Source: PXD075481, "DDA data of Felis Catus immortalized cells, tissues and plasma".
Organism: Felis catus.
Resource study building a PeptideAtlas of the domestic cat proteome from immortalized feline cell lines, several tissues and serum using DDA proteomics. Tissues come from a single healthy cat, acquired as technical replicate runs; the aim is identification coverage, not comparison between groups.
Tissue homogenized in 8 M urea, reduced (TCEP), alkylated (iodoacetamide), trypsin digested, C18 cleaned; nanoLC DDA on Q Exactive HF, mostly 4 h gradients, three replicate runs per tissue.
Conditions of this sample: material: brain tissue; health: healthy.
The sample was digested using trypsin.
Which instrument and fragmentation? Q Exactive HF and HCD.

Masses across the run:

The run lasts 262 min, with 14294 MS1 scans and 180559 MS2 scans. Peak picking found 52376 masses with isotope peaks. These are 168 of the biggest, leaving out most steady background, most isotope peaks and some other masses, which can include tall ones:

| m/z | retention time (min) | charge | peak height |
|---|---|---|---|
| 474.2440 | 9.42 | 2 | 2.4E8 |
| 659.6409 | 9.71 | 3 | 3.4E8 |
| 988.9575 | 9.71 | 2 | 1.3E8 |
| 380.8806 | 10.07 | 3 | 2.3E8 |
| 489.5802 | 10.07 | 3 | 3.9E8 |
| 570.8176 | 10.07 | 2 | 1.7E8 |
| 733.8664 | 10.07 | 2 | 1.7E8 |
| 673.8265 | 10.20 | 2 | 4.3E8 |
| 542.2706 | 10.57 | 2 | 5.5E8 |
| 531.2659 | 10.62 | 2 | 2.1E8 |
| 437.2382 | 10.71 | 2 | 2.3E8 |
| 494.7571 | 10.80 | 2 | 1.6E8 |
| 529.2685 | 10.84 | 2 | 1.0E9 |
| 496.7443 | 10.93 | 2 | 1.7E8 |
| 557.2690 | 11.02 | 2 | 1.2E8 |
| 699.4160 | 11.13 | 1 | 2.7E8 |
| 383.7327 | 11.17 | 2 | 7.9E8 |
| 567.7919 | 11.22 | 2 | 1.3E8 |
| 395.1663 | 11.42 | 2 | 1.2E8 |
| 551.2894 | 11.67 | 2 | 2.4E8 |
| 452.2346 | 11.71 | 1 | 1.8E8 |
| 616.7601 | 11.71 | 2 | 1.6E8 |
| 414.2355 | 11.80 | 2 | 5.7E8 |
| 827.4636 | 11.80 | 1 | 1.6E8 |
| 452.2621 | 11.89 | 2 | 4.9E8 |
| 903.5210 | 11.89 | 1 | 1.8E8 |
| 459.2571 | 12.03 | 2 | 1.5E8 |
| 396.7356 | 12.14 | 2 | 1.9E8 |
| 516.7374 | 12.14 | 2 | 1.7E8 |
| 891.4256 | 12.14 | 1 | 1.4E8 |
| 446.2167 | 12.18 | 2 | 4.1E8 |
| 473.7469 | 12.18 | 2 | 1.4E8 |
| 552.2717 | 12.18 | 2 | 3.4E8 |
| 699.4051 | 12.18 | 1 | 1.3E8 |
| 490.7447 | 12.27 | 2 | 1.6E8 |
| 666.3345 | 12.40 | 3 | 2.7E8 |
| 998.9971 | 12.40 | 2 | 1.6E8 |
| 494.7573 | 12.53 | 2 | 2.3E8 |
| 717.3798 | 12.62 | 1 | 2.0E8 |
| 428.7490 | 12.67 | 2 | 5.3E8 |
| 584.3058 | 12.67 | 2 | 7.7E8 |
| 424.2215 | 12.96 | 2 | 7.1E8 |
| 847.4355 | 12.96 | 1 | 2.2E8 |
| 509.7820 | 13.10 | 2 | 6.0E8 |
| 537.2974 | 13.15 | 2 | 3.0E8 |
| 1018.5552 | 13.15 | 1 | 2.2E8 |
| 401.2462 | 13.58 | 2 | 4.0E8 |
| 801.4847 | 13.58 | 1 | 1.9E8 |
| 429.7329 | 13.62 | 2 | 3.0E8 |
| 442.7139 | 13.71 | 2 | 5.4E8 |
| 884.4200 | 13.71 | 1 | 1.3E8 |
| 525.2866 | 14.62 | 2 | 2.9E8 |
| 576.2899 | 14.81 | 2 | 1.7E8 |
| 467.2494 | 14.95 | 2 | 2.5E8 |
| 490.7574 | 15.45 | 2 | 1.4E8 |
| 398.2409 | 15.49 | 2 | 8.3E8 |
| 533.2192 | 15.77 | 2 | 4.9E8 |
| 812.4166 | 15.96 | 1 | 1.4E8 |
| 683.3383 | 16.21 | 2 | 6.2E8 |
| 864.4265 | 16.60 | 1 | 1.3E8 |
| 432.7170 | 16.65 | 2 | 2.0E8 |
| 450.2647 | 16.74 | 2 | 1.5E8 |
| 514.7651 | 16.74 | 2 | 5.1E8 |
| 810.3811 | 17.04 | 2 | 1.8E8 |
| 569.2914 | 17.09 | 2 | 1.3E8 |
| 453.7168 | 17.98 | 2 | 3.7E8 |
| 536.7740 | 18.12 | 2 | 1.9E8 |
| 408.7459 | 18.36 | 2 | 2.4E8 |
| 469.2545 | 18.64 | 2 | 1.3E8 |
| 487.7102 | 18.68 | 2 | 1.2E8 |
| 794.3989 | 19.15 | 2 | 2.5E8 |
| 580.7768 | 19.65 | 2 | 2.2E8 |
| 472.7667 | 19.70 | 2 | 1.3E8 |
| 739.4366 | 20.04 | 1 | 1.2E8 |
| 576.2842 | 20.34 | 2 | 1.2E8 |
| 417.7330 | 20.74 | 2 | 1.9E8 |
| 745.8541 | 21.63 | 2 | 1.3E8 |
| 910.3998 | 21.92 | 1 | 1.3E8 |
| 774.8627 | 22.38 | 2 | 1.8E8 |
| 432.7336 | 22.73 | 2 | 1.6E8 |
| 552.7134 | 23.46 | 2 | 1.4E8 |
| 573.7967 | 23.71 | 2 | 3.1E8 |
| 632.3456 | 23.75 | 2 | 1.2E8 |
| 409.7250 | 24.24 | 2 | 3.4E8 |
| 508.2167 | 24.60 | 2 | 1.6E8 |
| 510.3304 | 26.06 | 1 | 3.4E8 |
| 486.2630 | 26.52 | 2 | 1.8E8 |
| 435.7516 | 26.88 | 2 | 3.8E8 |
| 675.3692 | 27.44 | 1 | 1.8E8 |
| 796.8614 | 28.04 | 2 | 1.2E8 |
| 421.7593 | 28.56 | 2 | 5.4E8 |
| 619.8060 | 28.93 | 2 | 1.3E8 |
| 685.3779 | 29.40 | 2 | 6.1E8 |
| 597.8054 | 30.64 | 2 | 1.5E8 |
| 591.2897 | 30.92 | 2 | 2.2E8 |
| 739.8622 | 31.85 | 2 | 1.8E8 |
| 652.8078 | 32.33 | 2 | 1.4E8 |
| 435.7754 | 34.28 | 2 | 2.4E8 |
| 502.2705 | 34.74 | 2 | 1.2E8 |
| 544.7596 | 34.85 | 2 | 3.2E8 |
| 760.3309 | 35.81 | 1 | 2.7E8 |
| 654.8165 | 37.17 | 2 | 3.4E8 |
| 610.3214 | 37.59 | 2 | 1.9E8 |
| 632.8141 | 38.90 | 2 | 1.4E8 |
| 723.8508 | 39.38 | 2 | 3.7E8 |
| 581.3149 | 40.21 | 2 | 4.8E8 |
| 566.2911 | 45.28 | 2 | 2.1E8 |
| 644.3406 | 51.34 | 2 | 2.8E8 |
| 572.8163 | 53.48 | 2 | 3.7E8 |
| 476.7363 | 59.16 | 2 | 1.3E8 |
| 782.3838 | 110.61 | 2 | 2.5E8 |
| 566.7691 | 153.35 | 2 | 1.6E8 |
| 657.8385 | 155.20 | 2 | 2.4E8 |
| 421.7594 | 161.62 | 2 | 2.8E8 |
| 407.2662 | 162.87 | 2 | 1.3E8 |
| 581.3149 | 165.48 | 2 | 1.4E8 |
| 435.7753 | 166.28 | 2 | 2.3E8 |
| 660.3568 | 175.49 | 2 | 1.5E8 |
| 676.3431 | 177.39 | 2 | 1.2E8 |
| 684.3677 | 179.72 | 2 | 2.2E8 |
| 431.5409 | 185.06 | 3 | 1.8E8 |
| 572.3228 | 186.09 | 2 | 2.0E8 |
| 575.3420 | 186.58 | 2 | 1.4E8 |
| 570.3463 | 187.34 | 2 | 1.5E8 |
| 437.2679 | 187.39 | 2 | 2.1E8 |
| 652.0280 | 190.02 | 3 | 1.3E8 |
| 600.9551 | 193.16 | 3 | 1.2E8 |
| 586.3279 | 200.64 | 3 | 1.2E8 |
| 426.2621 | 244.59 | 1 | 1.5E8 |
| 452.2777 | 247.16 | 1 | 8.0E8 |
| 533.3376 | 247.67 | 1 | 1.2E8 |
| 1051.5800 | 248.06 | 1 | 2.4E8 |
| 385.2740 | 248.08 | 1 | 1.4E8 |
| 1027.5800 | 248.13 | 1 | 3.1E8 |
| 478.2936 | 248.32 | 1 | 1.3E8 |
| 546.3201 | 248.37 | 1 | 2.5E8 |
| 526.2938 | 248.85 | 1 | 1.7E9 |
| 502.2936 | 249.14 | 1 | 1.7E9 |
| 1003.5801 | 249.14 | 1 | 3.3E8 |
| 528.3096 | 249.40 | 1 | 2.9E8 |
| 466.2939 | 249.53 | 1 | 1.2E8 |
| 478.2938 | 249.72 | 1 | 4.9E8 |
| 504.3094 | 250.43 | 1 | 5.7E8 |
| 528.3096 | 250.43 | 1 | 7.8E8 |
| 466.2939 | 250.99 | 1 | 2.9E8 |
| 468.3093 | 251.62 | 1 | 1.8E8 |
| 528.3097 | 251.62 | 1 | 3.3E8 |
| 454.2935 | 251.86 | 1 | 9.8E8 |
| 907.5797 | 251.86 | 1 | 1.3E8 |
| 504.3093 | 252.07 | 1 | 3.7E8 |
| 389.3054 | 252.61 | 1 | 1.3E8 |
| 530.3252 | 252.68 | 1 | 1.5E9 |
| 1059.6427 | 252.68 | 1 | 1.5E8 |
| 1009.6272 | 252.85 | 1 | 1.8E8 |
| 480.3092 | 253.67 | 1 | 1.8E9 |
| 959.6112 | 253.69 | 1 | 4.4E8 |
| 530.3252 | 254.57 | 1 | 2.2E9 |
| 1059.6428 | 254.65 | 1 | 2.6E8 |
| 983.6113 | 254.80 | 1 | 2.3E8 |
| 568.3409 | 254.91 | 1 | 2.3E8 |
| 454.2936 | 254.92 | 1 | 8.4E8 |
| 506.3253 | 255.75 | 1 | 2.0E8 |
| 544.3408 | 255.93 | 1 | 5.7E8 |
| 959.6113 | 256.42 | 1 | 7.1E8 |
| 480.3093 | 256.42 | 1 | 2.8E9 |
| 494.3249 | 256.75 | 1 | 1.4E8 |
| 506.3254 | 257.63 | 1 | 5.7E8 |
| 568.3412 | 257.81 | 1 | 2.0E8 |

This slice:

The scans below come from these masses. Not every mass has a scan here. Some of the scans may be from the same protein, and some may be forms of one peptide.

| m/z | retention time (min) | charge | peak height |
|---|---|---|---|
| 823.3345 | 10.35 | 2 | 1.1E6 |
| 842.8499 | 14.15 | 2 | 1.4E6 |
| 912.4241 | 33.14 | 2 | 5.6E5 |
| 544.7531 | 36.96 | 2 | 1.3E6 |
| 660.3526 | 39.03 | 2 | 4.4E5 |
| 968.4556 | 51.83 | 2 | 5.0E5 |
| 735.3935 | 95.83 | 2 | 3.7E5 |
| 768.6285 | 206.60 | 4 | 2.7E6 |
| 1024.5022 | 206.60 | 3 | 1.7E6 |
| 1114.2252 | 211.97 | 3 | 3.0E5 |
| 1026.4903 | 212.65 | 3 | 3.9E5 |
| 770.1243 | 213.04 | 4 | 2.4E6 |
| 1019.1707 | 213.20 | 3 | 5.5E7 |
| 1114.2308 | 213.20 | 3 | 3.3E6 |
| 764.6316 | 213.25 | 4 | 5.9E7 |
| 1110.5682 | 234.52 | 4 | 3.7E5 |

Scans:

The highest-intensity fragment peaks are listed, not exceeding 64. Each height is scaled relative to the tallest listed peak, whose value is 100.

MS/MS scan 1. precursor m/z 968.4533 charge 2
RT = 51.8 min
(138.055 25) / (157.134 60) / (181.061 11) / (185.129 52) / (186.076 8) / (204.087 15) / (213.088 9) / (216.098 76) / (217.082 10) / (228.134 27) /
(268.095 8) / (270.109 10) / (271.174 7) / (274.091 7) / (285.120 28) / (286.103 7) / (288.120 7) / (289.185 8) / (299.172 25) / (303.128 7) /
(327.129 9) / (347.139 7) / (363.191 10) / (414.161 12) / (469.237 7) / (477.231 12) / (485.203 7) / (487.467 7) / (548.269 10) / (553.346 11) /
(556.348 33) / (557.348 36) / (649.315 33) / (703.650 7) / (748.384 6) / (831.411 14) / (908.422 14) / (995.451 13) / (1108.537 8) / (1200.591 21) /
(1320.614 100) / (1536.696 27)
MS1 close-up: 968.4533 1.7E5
Best match: AISQSEPDLSC[Carbamidomethyl]VTANTDK
Confidence: high
Protein: Voltage-dependent R-type calcium channel subunit alpha (CACNA1E, A0ABI7WIT3)
Annotated peaks: 1320.614 y12; 216.098 int. SQ; 157.134 a2; 185.129 b2; 649.315 y6; 1536.696 y14; 908.422 y8; 995.451 y9; 477.231 y4; 363.191 y3; 548.269 y5; 217.082 int. SE; 213.088 int. PD; 1108.537 y10; 347.139 int. SC[Carbamidomethyl]V; 469.237 b5-H2O; 748.384 y7

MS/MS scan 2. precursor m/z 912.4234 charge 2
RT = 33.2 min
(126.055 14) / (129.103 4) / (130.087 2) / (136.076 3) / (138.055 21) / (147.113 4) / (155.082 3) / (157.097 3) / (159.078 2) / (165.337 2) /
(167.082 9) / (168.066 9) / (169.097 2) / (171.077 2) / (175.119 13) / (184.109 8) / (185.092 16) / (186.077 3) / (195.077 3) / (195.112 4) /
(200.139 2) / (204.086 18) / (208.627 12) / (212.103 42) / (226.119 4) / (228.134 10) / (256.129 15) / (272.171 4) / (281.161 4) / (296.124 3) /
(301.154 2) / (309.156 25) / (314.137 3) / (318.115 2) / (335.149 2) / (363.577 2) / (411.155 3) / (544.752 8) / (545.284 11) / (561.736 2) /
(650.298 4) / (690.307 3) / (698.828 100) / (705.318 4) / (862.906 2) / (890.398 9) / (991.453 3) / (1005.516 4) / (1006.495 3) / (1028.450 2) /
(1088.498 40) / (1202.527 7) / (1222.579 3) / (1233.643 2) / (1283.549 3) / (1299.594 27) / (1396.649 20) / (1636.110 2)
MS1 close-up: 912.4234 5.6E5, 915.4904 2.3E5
Best match: ESPNPPNPTGQC[Carbamidomethyl]PIC[Carbamidomethyl]R
Confidence: high
Protein: Mitochondrial ribosomal protein S18A (MRPS18A, A0ABI7ZF43)
Annotated peaks: 698.828 y12²⁺; 212.103 int. PN; 1088.498 y9; 1299.594 y11; 309.156 int. PNP; 1396.649 y12; 185.092 int. SP; 256.129 int. PTG; 175.119 y1; 545.284 y4; 890.398 y7; 167.082 int. SP-H2O; 184.109 int. PN-CO; 544.752 y9²⁺; 1202.527 y10; 650.298 y11²⁺; 195.112 int. PP; 705.318 y5; 991.453 b10; 690.307 y12-NH3²⁺; 314.137 b3; 157.097 int. SP-CO; 296.124 b3-H2O; 411.155 b4-NH3; 335.149 y2; 159.078 int. TG

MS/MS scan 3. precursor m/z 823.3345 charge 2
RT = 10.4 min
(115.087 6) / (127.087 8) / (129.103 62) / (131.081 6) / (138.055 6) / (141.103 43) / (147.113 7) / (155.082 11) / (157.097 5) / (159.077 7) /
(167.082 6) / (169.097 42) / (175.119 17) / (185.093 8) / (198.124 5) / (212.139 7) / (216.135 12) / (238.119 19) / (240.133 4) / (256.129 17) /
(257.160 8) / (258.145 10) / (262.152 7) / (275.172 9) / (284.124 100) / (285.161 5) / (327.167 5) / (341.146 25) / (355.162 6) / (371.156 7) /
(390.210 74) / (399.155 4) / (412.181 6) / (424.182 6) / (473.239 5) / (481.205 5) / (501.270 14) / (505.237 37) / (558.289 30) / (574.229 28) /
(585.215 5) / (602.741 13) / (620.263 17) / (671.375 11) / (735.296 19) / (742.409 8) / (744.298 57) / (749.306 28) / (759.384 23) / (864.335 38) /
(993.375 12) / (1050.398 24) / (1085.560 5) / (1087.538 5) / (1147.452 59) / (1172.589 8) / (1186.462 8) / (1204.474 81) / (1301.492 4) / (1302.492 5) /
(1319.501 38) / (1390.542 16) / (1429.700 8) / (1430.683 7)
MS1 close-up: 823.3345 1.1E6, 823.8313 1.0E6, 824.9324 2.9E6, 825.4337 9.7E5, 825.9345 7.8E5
Best match: ASPADGPGEDEDDGASR
Confidence: high
Protein: Calx-beta domain-containing protein (SLC8A2, A0ABI8ABU3)
Annotated peaks: 284.124 int. PAD; 1204.474 y12; 390.210 y4; 1147.452 y11; 744.298 y15²⁺; 141.103 int. PA-CO; 169.097 int. PA; 864.335 y8; 1319.501 y13; 505.237 y5; 749.306 y7; 574.229 y11²⁺; 341.146 int. PADG; 1050.398 y10; 735.296 y15-H2O²⁺; 238.119 b3-H2O; 175.119 y1; 256.129 b3; 620.263 y6; 1390.542 y14; 602.741 y12²⁺; 993.375 y9; 155.082 int. GP; 1186.462 y12-H2O; 127.087 int. GP-CO; 185.093 int. SP; 262.152 y2; 159.077 b2; 371.156 int. SPAD; 131.081 a2; 424.182 b5-H2O; 167.082 int. SP-H2O; 1302.492 y13-H2O+i; 481.205 b6-H2O; 157.097 int. SP-CO; 327.167 b4; 1301.492 y13-H2O

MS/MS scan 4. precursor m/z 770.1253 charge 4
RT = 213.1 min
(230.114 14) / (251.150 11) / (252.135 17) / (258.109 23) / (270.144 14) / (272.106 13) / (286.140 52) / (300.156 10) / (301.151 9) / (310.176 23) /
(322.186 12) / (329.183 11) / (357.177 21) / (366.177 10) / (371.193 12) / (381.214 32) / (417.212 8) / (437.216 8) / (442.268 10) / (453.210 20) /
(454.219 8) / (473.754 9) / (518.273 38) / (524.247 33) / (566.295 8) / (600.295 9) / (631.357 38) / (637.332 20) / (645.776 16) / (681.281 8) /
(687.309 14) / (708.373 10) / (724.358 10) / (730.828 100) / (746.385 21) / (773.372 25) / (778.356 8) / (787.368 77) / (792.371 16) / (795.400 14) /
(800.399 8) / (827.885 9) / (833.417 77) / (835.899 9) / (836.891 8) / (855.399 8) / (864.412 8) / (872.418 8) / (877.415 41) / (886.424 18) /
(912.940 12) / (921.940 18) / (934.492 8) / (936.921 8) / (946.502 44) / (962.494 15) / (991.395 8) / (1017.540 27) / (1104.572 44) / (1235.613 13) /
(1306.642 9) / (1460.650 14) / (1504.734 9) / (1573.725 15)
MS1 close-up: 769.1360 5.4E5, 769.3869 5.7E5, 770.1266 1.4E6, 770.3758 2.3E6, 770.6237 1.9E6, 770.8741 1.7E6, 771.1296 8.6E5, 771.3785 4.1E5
Best match: no peptide assigned

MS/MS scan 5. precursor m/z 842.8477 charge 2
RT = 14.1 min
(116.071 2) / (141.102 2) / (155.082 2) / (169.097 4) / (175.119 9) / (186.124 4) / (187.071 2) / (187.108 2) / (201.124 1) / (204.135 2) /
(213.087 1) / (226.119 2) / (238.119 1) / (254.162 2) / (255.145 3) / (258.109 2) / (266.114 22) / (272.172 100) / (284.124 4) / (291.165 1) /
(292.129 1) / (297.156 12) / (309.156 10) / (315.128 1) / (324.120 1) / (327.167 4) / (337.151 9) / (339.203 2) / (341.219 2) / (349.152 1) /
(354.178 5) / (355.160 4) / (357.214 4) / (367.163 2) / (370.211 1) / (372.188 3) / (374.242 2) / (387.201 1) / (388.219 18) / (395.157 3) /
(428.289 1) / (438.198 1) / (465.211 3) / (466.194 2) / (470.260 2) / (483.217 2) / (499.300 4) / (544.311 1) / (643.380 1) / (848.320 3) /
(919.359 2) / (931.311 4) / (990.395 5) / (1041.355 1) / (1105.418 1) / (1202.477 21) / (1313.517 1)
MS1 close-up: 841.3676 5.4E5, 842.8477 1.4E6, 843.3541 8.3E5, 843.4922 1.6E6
Best match: EGPAQPDAAGC[Carbamidomethyl]EDDPR
Confidence: high
Protein: Phosphoinositide phospholipase C (PLCL1, A0ABI7YF64)
Annotated peaks: 272.172 y2; 266.114 b3-H2O; 1202.477 y11; 297.156 int. PAQ; 337.151 b4-H2O; 175.119 y1; 990.395 y9; 354.178 int. GPAQ; 284.124 b3; 355.160 b4; 169.097 int. PA; 327.167 a4; 848.320 y7; 465.211 b5-H2O; 255.145 y2-NH3; 919.359 y8; 483.217 b5; 141.102 int. PA-CO; 258.109 int. DAA; 466.194 b5-NH3; 187.071 b2; 226.119 int. QP; 254.162 y2-H2O; 155.082 int. GP; 1105.418 y10; 387.201 y3; 1313.517 y12-NH3; 213.087 int. PD; 315.128 int. DAAG

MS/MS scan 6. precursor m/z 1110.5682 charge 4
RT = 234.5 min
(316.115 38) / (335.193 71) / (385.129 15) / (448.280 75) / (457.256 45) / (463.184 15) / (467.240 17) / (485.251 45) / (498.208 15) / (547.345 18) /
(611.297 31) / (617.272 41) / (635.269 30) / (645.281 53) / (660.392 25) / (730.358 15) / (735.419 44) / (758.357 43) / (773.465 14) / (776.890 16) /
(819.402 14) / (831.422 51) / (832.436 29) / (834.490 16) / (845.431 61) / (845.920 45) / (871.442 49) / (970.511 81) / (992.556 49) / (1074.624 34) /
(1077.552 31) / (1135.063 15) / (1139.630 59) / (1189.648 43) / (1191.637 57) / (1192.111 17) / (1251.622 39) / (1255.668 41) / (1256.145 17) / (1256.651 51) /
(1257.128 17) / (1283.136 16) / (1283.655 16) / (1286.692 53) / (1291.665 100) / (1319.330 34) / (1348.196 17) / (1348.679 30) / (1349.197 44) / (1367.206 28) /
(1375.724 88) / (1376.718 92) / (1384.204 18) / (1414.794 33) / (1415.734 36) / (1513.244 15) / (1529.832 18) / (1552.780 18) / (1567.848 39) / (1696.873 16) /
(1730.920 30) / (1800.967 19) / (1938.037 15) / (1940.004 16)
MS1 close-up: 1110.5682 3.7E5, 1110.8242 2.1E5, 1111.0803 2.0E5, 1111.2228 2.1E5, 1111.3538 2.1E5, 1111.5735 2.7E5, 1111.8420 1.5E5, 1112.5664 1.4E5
Best match: FLSHC[Carbamidomethyl]LLVTLAC[Carbamidomethyl]HHPAEFTPAVHASLDKFFSAVSTVLTSK
Confidence: high
Protein: Hemoglobin subunit alpha (HBA, P07405) (or a close relative)
Annotated peaks: 1291.665 y24²⁺; 1375.724 y26²⁺; 970.511 b8; 448.280 y4; 335.193 y3; 845.431 b14²⁺; 1139.630 y11; 645.281 b5; 1286.692 y12; 992.556 y10; 871.442 b7; 457.256 a4; 485.251 b4; 735.419 y7; 758.357 b6; 1255.668 b11; 1251.622 b22²⁺; 1415.734 b12; 1414.794 y13; 1367.206 y26-NH3²⁺; 1800.967 y17; 1529.832 y14; 547.345 y5; 1552.780 b13; 467.240 b4-H2O; 776.890 b13²⁺; 834.490 y8; 1938.037 y18; 385.129 int. SHC[Carbamidomethyl]; 1513.244 b27²⁺

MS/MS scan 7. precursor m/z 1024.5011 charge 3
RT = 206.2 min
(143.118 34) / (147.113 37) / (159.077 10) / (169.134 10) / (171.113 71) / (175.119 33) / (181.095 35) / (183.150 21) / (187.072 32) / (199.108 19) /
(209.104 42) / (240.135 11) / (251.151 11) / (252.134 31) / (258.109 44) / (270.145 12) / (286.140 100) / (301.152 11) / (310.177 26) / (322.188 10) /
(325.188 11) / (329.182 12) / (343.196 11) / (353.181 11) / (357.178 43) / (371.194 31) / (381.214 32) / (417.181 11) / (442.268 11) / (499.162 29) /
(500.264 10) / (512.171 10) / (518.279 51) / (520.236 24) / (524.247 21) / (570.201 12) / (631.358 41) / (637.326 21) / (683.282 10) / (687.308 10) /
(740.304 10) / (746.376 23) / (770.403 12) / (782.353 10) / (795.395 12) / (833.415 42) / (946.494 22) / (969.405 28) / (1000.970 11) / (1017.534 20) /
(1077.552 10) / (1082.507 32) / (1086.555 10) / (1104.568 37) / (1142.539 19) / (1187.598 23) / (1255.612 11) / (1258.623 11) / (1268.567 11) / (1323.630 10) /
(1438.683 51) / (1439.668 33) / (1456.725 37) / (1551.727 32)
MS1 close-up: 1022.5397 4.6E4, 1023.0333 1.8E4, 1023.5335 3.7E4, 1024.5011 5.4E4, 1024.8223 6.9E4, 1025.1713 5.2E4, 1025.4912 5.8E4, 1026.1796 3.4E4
Best match: VADALTQAVAHMDDLPTAM[Oxidation]SALSDLHAYK
Confidence: high
Protein: Hemoglobin subunit alpha (HBA, P07405) (or a close relative)
Annotated peaks: 286.140 b3; 171.113 b2; 518.279 y4; 1438.683 b14; 258.109 int. ADA; 357.178 b4; 209.104 int. AH; 833.415 y7; 631.358 y5; 1104.568 y10; 147.113 y1; 181.095 int. PT-H2O; 143.118 a2; 1551.727 b15; 187.072 int. AD; 381.214 y3; 371.194 int. ADAL; 252.134 int. PTA-H2O; 499.162 int. HMDD; 310.177 y2; 746.376 y6; 946.494 y8; 1017.534 y9; 199.108 int. PT; 1142.539 y21-H2O²⁺; 770.403 b8; 270.145 int. PTA; 329.182 a4; 301.152 int. TQA; 325.188 int. LTQ-H2O; 417.181 int. PTAM[Oxidation]; 343.196 int. LTQ; 251.151 int. LH; 1323.630 b13; 322.188 int. LHA; 1086.555 y10-H2O; 500.264 y9-H2O²⁺; 159.077 int. SA

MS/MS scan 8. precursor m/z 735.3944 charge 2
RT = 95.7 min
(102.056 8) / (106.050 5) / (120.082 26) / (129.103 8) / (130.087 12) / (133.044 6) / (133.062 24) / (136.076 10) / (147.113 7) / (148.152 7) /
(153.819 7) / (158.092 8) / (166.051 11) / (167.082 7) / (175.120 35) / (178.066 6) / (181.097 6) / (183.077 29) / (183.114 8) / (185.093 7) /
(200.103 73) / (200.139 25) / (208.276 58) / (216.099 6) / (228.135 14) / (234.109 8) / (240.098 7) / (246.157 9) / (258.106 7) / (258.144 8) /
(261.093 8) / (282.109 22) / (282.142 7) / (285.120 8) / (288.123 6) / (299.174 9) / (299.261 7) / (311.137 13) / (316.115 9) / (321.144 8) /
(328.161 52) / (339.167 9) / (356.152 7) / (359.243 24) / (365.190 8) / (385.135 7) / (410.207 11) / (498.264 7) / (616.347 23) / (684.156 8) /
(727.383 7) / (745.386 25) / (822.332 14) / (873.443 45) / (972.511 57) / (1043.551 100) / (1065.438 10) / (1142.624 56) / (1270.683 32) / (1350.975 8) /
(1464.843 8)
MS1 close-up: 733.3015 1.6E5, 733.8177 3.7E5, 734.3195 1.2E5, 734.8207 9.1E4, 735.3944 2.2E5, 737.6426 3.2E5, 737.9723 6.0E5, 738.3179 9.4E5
Best match: AQQVAVQEQEIAR
Confidence: high
Protein: Flotillin (FLOT1, A0ABI8A189)
Annotated peaks: 1043.551 y9; 200.103 b2; 972.511 y8; 1142.624 y10; 328.161 b3; 873.443 y7; 175.120 y1; 1270.683 y11; 183.077 b2-NH3; 745.386 y6; 200.139 int. QV-CO; 359.243 y3; 616.347 y5; 228.135 int. QV; 311.137 b3-NH3; 410.207 b4-NH3; 246.157 y2; 299.174 int. QVA; 102.056 immonium E; 158.092 y1-NH3; 498.264 b5; 727.383 y6-H2O

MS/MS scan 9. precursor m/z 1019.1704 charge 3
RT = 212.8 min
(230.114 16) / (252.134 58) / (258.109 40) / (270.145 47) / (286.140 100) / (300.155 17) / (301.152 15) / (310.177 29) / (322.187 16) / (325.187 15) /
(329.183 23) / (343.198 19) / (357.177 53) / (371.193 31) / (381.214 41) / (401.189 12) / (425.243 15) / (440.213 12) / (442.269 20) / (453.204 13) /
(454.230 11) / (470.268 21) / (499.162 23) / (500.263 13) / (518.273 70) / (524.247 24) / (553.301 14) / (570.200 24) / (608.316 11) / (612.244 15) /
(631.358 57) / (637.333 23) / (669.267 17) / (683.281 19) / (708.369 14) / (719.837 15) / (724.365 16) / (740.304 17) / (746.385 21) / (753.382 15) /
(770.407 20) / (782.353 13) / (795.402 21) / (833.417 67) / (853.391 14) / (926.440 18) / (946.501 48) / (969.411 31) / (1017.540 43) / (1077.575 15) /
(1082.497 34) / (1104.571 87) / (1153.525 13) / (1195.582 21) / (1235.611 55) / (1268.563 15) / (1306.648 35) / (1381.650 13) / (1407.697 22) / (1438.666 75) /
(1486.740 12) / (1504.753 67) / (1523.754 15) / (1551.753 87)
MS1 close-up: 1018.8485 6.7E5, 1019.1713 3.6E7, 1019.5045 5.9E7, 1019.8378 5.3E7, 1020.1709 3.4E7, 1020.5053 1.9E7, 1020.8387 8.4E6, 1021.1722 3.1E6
Against scan 7, this peptide measures about 15.99 Da lighter. Recurring here: scan 7's y3, y4, y5, y6, y7, y8, y9 and y10.
Best match: VADALTQAVAHMDDLPTAMSALSDLHAYK
Confidence: high
Protein: Hemoglobin subunit alpha (HBA, P07405) (or a close relative)
Annotated peaks: 286.140 b3; 1104.571 y10; 1551.753 b15; 1438.666 b14; 518.273 y4; 1504.753 y14; 833.417 y7; 252.134 int. PTA-H2O; 631.358 y5; 1235.611 y11; 357.177 b4; 946.501 y8; 270.145 int. PTA; 1017.540 y9; 381.214 y3; 258.109 int. ADA; 1306.648 y12; 371.193 int. ADAL; 310.177 y2; 499.162 int. HMDD; 329.183 a4; 1407.697 y13; 746.385 y6; 770.407 b8; 343.198 int. LTQ; 300.155 int. DAL; 322.187 int. LHA; 230.114 int. TQ; 1523.754 a15; 719.837 b14²⁺; 753.382 b8-NH3; 301.152 int. TQA; 1077.575 b11; 325.187 int. LTQ-H2O; 553.301 b6-H2O; 500.263 y9-H2O²⁺; 401.189 int. PTAM; 1486.740 y14-H2O

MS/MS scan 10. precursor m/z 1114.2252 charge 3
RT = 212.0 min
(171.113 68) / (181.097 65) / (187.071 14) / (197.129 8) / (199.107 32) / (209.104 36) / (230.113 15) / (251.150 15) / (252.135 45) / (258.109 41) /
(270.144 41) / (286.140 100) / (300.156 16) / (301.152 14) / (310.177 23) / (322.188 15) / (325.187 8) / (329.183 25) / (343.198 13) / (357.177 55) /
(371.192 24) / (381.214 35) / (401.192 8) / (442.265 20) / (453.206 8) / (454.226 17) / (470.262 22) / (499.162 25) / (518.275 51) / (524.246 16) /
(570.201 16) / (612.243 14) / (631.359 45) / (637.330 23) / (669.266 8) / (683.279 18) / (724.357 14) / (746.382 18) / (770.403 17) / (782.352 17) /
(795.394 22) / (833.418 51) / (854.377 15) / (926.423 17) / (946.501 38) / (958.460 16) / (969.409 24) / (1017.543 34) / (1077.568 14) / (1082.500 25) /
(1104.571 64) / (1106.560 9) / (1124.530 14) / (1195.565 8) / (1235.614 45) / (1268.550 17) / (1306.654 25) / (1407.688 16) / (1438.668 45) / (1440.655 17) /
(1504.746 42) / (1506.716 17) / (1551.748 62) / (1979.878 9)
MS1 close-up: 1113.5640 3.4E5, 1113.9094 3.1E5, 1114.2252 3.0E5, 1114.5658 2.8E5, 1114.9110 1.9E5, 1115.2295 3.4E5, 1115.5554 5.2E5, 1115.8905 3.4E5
Compared with scan 7, the neutral mass is about 269.17 Da heavier. The peaks in common include that scan's b2, b3, b4, b8, b14 and b15.
Best match: VADALTQAVAHMDDLPTAM[Oxidation]SALSDLHAYKLR
Confidence: fairly high
Protein: Hemoglobin subunit alpha (HBA, P07405) (or a close relative)
Annotated peaks: 286.140 b3; 171.113 b2; 1551.748 b15; 357.177 b4; 1438.668 b14; 252.135 int. PTA-H2O; 258.109 int. ADA; 270.144 int. PTA; 499.162 int. HMDD; 329.183 a4; 371.192 int. ADAL; 470.262 b5; 442.265 y7-NH3²⁺; 770.403 b8; 300.156 int. DAL; 322.188 int. LHA; 301.152 int. TQA; 1077.568 b11; 343.198 int. LTQ; 325.187 int. LTQ-H2O; 453.206 int. SDLH

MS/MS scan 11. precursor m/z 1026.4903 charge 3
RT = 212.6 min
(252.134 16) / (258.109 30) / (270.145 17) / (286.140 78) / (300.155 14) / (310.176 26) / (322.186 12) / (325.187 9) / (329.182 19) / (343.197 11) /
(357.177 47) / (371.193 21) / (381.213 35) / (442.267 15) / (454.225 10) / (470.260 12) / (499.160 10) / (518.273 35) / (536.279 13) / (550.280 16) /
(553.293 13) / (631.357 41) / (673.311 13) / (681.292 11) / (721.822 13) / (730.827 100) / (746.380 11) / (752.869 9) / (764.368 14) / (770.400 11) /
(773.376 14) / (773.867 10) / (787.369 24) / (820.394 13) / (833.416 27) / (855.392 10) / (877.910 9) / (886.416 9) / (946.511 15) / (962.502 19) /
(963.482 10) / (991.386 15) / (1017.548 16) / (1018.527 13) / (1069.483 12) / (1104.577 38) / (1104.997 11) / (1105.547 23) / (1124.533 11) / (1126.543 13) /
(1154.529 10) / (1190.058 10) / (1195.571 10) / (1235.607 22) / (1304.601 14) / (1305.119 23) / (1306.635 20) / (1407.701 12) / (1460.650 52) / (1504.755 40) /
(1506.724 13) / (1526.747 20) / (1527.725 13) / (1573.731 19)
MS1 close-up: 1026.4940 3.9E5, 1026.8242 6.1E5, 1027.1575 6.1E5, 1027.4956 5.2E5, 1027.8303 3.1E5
Best match: unassigned

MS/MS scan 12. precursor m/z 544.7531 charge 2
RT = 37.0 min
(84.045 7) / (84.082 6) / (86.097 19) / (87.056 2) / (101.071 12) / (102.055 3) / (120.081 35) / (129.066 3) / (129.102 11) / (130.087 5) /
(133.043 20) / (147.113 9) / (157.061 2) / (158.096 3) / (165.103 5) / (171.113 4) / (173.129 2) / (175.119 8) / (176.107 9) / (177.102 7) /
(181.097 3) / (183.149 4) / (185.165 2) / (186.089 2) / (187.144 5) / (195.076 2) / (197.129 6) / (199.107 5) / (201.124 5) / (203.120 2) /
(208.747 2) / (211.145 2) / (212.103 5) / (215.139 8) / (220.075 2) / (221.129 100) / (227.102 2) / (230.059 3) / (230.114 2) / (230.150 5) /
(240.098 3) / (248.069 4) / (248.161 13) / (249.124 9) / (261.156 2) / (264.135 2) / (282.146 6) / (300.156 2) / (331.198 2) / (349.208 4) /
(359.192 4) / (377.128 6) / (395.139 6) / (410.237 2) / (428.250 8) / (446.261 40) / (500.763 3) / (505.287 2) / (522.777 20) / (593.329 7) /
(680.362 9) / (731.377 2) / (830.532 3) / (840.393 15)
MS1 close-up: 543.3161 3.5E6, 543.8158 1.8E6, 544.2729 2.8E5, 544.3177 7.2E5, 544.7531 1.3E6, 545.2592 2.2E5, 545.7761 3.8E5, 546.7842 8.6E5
Best match: TFC[Carbamidomethyl]SFPTTK
Confidence: high
Protein: Hemoglobin subunit alpha (HBA, P07405) (or a close relative)
Annotated peaks: 221.129 a2; 446.261 y4; 120.081 immonium F; 133.043 immonium C(cam); 840.393 y7; 248.161 y2; 129.102 y1-H2O; 680.362 y6; 147.113 y1; 249.124 b2; 428.250 y4-H2O; 593.329 y5; 282.146 int. PTT-H2O; 377.128 int. FC[Carbamidomethyl]S-H2O; 395.139 int. FC[Carbamidomethyl]S; 84.082 immonium K-NH3; 130.087 y1-NH3; 230.150 y2-H2O; 199.107 int. PT; 248.069 int. C[Carbamidomethyl]S; 349.208 y3; 171.113 int. PT-CO; 230.059 int. C[Carbamidomethyl]S-H2O; 181.097 int. PT-H2O; 220.075 int. C[Carbamidomethyl]S-CO; 300.156 int. PTT; 331.198 y3-H2O

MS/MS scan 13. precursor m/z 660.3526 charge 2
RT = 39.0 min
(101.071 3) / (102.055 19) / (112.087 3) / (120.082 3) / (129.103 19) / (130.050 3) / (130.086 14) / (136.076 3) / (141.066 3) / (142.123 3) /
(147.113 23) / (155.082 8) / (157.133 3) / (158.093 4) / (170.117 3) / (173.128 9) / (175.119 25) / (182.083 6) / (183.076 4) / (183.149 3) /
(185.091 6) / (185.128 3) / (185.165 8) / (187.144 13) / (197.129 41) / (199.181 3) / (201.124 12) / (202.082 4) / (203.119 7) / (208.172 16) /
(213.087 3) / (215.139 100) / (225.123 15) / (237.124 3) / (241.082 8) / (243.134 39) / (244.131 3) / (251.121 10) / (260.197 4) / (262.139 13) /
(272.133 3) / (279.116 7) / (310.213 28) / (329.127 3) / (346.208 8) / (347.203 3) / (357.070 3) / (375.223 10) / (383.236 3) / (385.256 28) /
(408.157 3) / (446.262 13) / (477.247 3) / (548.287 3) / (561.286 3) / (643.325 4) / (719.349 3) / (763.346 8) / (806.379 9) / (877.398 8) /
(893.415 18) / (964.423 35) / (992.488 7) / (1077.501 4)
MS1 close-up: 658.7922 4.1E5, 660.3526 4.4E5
Best match: ITLVSSGGGAMGAAK
Confidence: high
Protein: Flotillin (FLOT1, A0ABI8A189)
Annotated peaks: 215.139 b2; 197.129 b2-H2O; 310.213 b3-H2O; 147.113 y1; 129.103 y1-H2O; 893.415 y11; 130.086 y1-NH3; 187.144 a2; 201.124 y2-NH3; 806.379 y10; 346.208 y4; 992.488 y12; 202.082 int. SGG; 477.247 y5; 719.349 y9; 548.287 y6

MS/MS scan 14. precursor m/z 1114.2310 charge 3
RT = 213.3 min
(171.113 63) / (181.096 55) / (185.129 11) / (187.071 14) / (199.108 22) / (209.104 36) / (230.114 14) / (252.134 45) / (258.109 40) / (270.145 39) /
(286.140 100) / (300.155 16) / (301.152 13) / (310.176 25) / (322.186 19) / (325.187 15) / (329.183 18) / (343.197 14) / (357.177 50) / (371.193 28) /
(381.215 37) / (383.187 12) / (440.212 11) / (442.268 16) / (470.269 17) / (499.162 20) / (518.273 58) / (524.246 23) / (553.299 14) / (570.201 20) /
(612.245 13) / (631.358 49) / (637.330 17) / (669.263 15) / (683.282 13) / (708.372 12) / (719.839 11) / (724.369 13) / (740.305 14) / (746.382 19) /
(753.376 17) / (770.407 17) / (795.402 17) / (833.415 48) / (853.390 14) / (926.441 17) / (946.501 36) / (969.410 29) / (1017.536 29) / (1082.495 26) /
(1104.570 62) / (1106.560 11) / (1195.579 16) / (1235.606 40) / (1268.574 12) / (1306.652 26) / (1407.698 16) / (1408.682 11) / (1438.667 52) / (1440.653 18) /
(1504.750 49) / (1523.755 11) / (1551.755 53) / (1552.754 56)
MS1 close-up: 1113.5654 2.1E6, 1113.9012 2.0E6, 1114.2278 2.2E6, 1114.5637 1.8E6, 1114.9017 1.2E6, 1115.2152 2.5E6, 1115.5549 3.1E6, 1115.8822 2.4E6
Same precursor as scan 10. Recurring here: that scan's b2, b3, b4, b8, b14 and b15.
Best match: VADALTQAVAHMDDLPTAM[Oxidation]SALSDLHAYKLR
Confidence: low
Protein: Hemoglobin subunit alpha (HBA, P07405) (or a close relative), if the peptide is right
Annotated peaks: 286.140 b3; 171.113 b2; 1552.754 b15+i; 1551.755 b15; 1438.667 b14; 357.177 b4; 252.134 int. PTA-H2O; 258.109 int. ADA; 270.145 int. PTA; 371.193 int. ADAL; 499.162 int. HMDD; 322.186 int. LHA; 329.183 a4; 753.376 b8-NH3; 770.407 b8; 442.268 y7-NH3²⁺; 300.155 int. DAL; 325.187 int. LTQ-H2O; 343.197 int. LTQ; 553.299 b6-H2O; 301.152 int. TQA; 1523.755 a15; 719.839 b14²⁺

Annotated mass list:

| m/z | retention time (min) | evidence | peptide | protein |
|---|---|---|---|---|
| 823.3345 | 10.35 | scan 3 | ASPADGPGEDEDDGASR | SLC8A2 |
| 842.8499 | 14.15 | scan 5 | EGPAQPDAAGC[Carbamidomethyl]EDDPR | PLCL1 |
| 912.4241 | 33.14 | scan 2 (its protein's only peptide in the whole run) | ESPNPPNPTGQC[Carbamidomethyl]PIC[Carbamidomethyl]R | MRPS18A (rests on one peptide) |
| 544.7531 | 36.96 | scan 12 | TFC[Carbamidomethyl]SFPTTK | HBA (or a close relative) |
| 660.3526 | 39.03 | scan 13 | ITLVSSGGGAMGAAK | FLOT1 |
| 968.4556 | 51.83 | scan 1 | AISQSEPDLSC[Carbamidomethyl]VTANTDK | CACNA1E |
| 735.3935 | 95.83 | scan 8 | AQQVAVQEQEIAR | FLOT1 |
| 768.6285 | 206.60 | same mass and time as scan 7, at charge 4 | VADALTQAVAHMDDLPTAM[Oxidation]SALSDLHAYK | HBA (or a close relative) |
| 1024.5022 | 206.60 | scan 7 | VADALTQAVAHMDDLPTAM[Oxidation]SALSDLHAYK | HBA (or a close relative) |
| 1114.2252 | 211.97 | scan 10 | VADALTQAVAHMDDLPTAM[Oxidation]SALSDLHAYKLR | HBA (or a close relative) |
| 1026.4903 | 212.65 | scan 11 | unassigned | - |
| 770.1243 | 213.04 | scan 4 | unassigned | - |
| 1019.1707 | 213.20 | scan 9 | VADALTQAVAHMDDLPTAMSALSDLHAYK | HBA (or a close relative) |
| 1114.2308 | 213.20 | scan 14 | VADALTQAVAHMDDLPTAM[Oxidation]SALSDLHAYKLR (uncertain) | HBA (or a close relative), if the peptide is right |
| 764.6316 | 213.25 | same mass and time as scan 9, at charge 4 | VADALTQAVAHMDDLPTAMSALSDLHAYK | HBA (or a close relative) |
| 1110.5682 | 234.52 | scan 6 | FLSHC[Carbamidomethyl]LLVTLAC[Carbamidomethyl]HHPAEFTPAVHASLDKFFSAVSTVLTSK | HBA (or a close relative) |

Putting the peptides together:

- Scans 6, 7, 9, 10 and 12: 4 peptides of Hemoglobin subunit alpha (HBA, P07405). These scans cover residues 32-40, 62-92 and 100-139 of its 141 residues. Scan 14 may belong here too.
- Scans 8 and 13: 2 peptides of Flotillin (FLOT1, A0ABI8A189). These scans cover residues 262-274 and 378-392 of its 427 residues.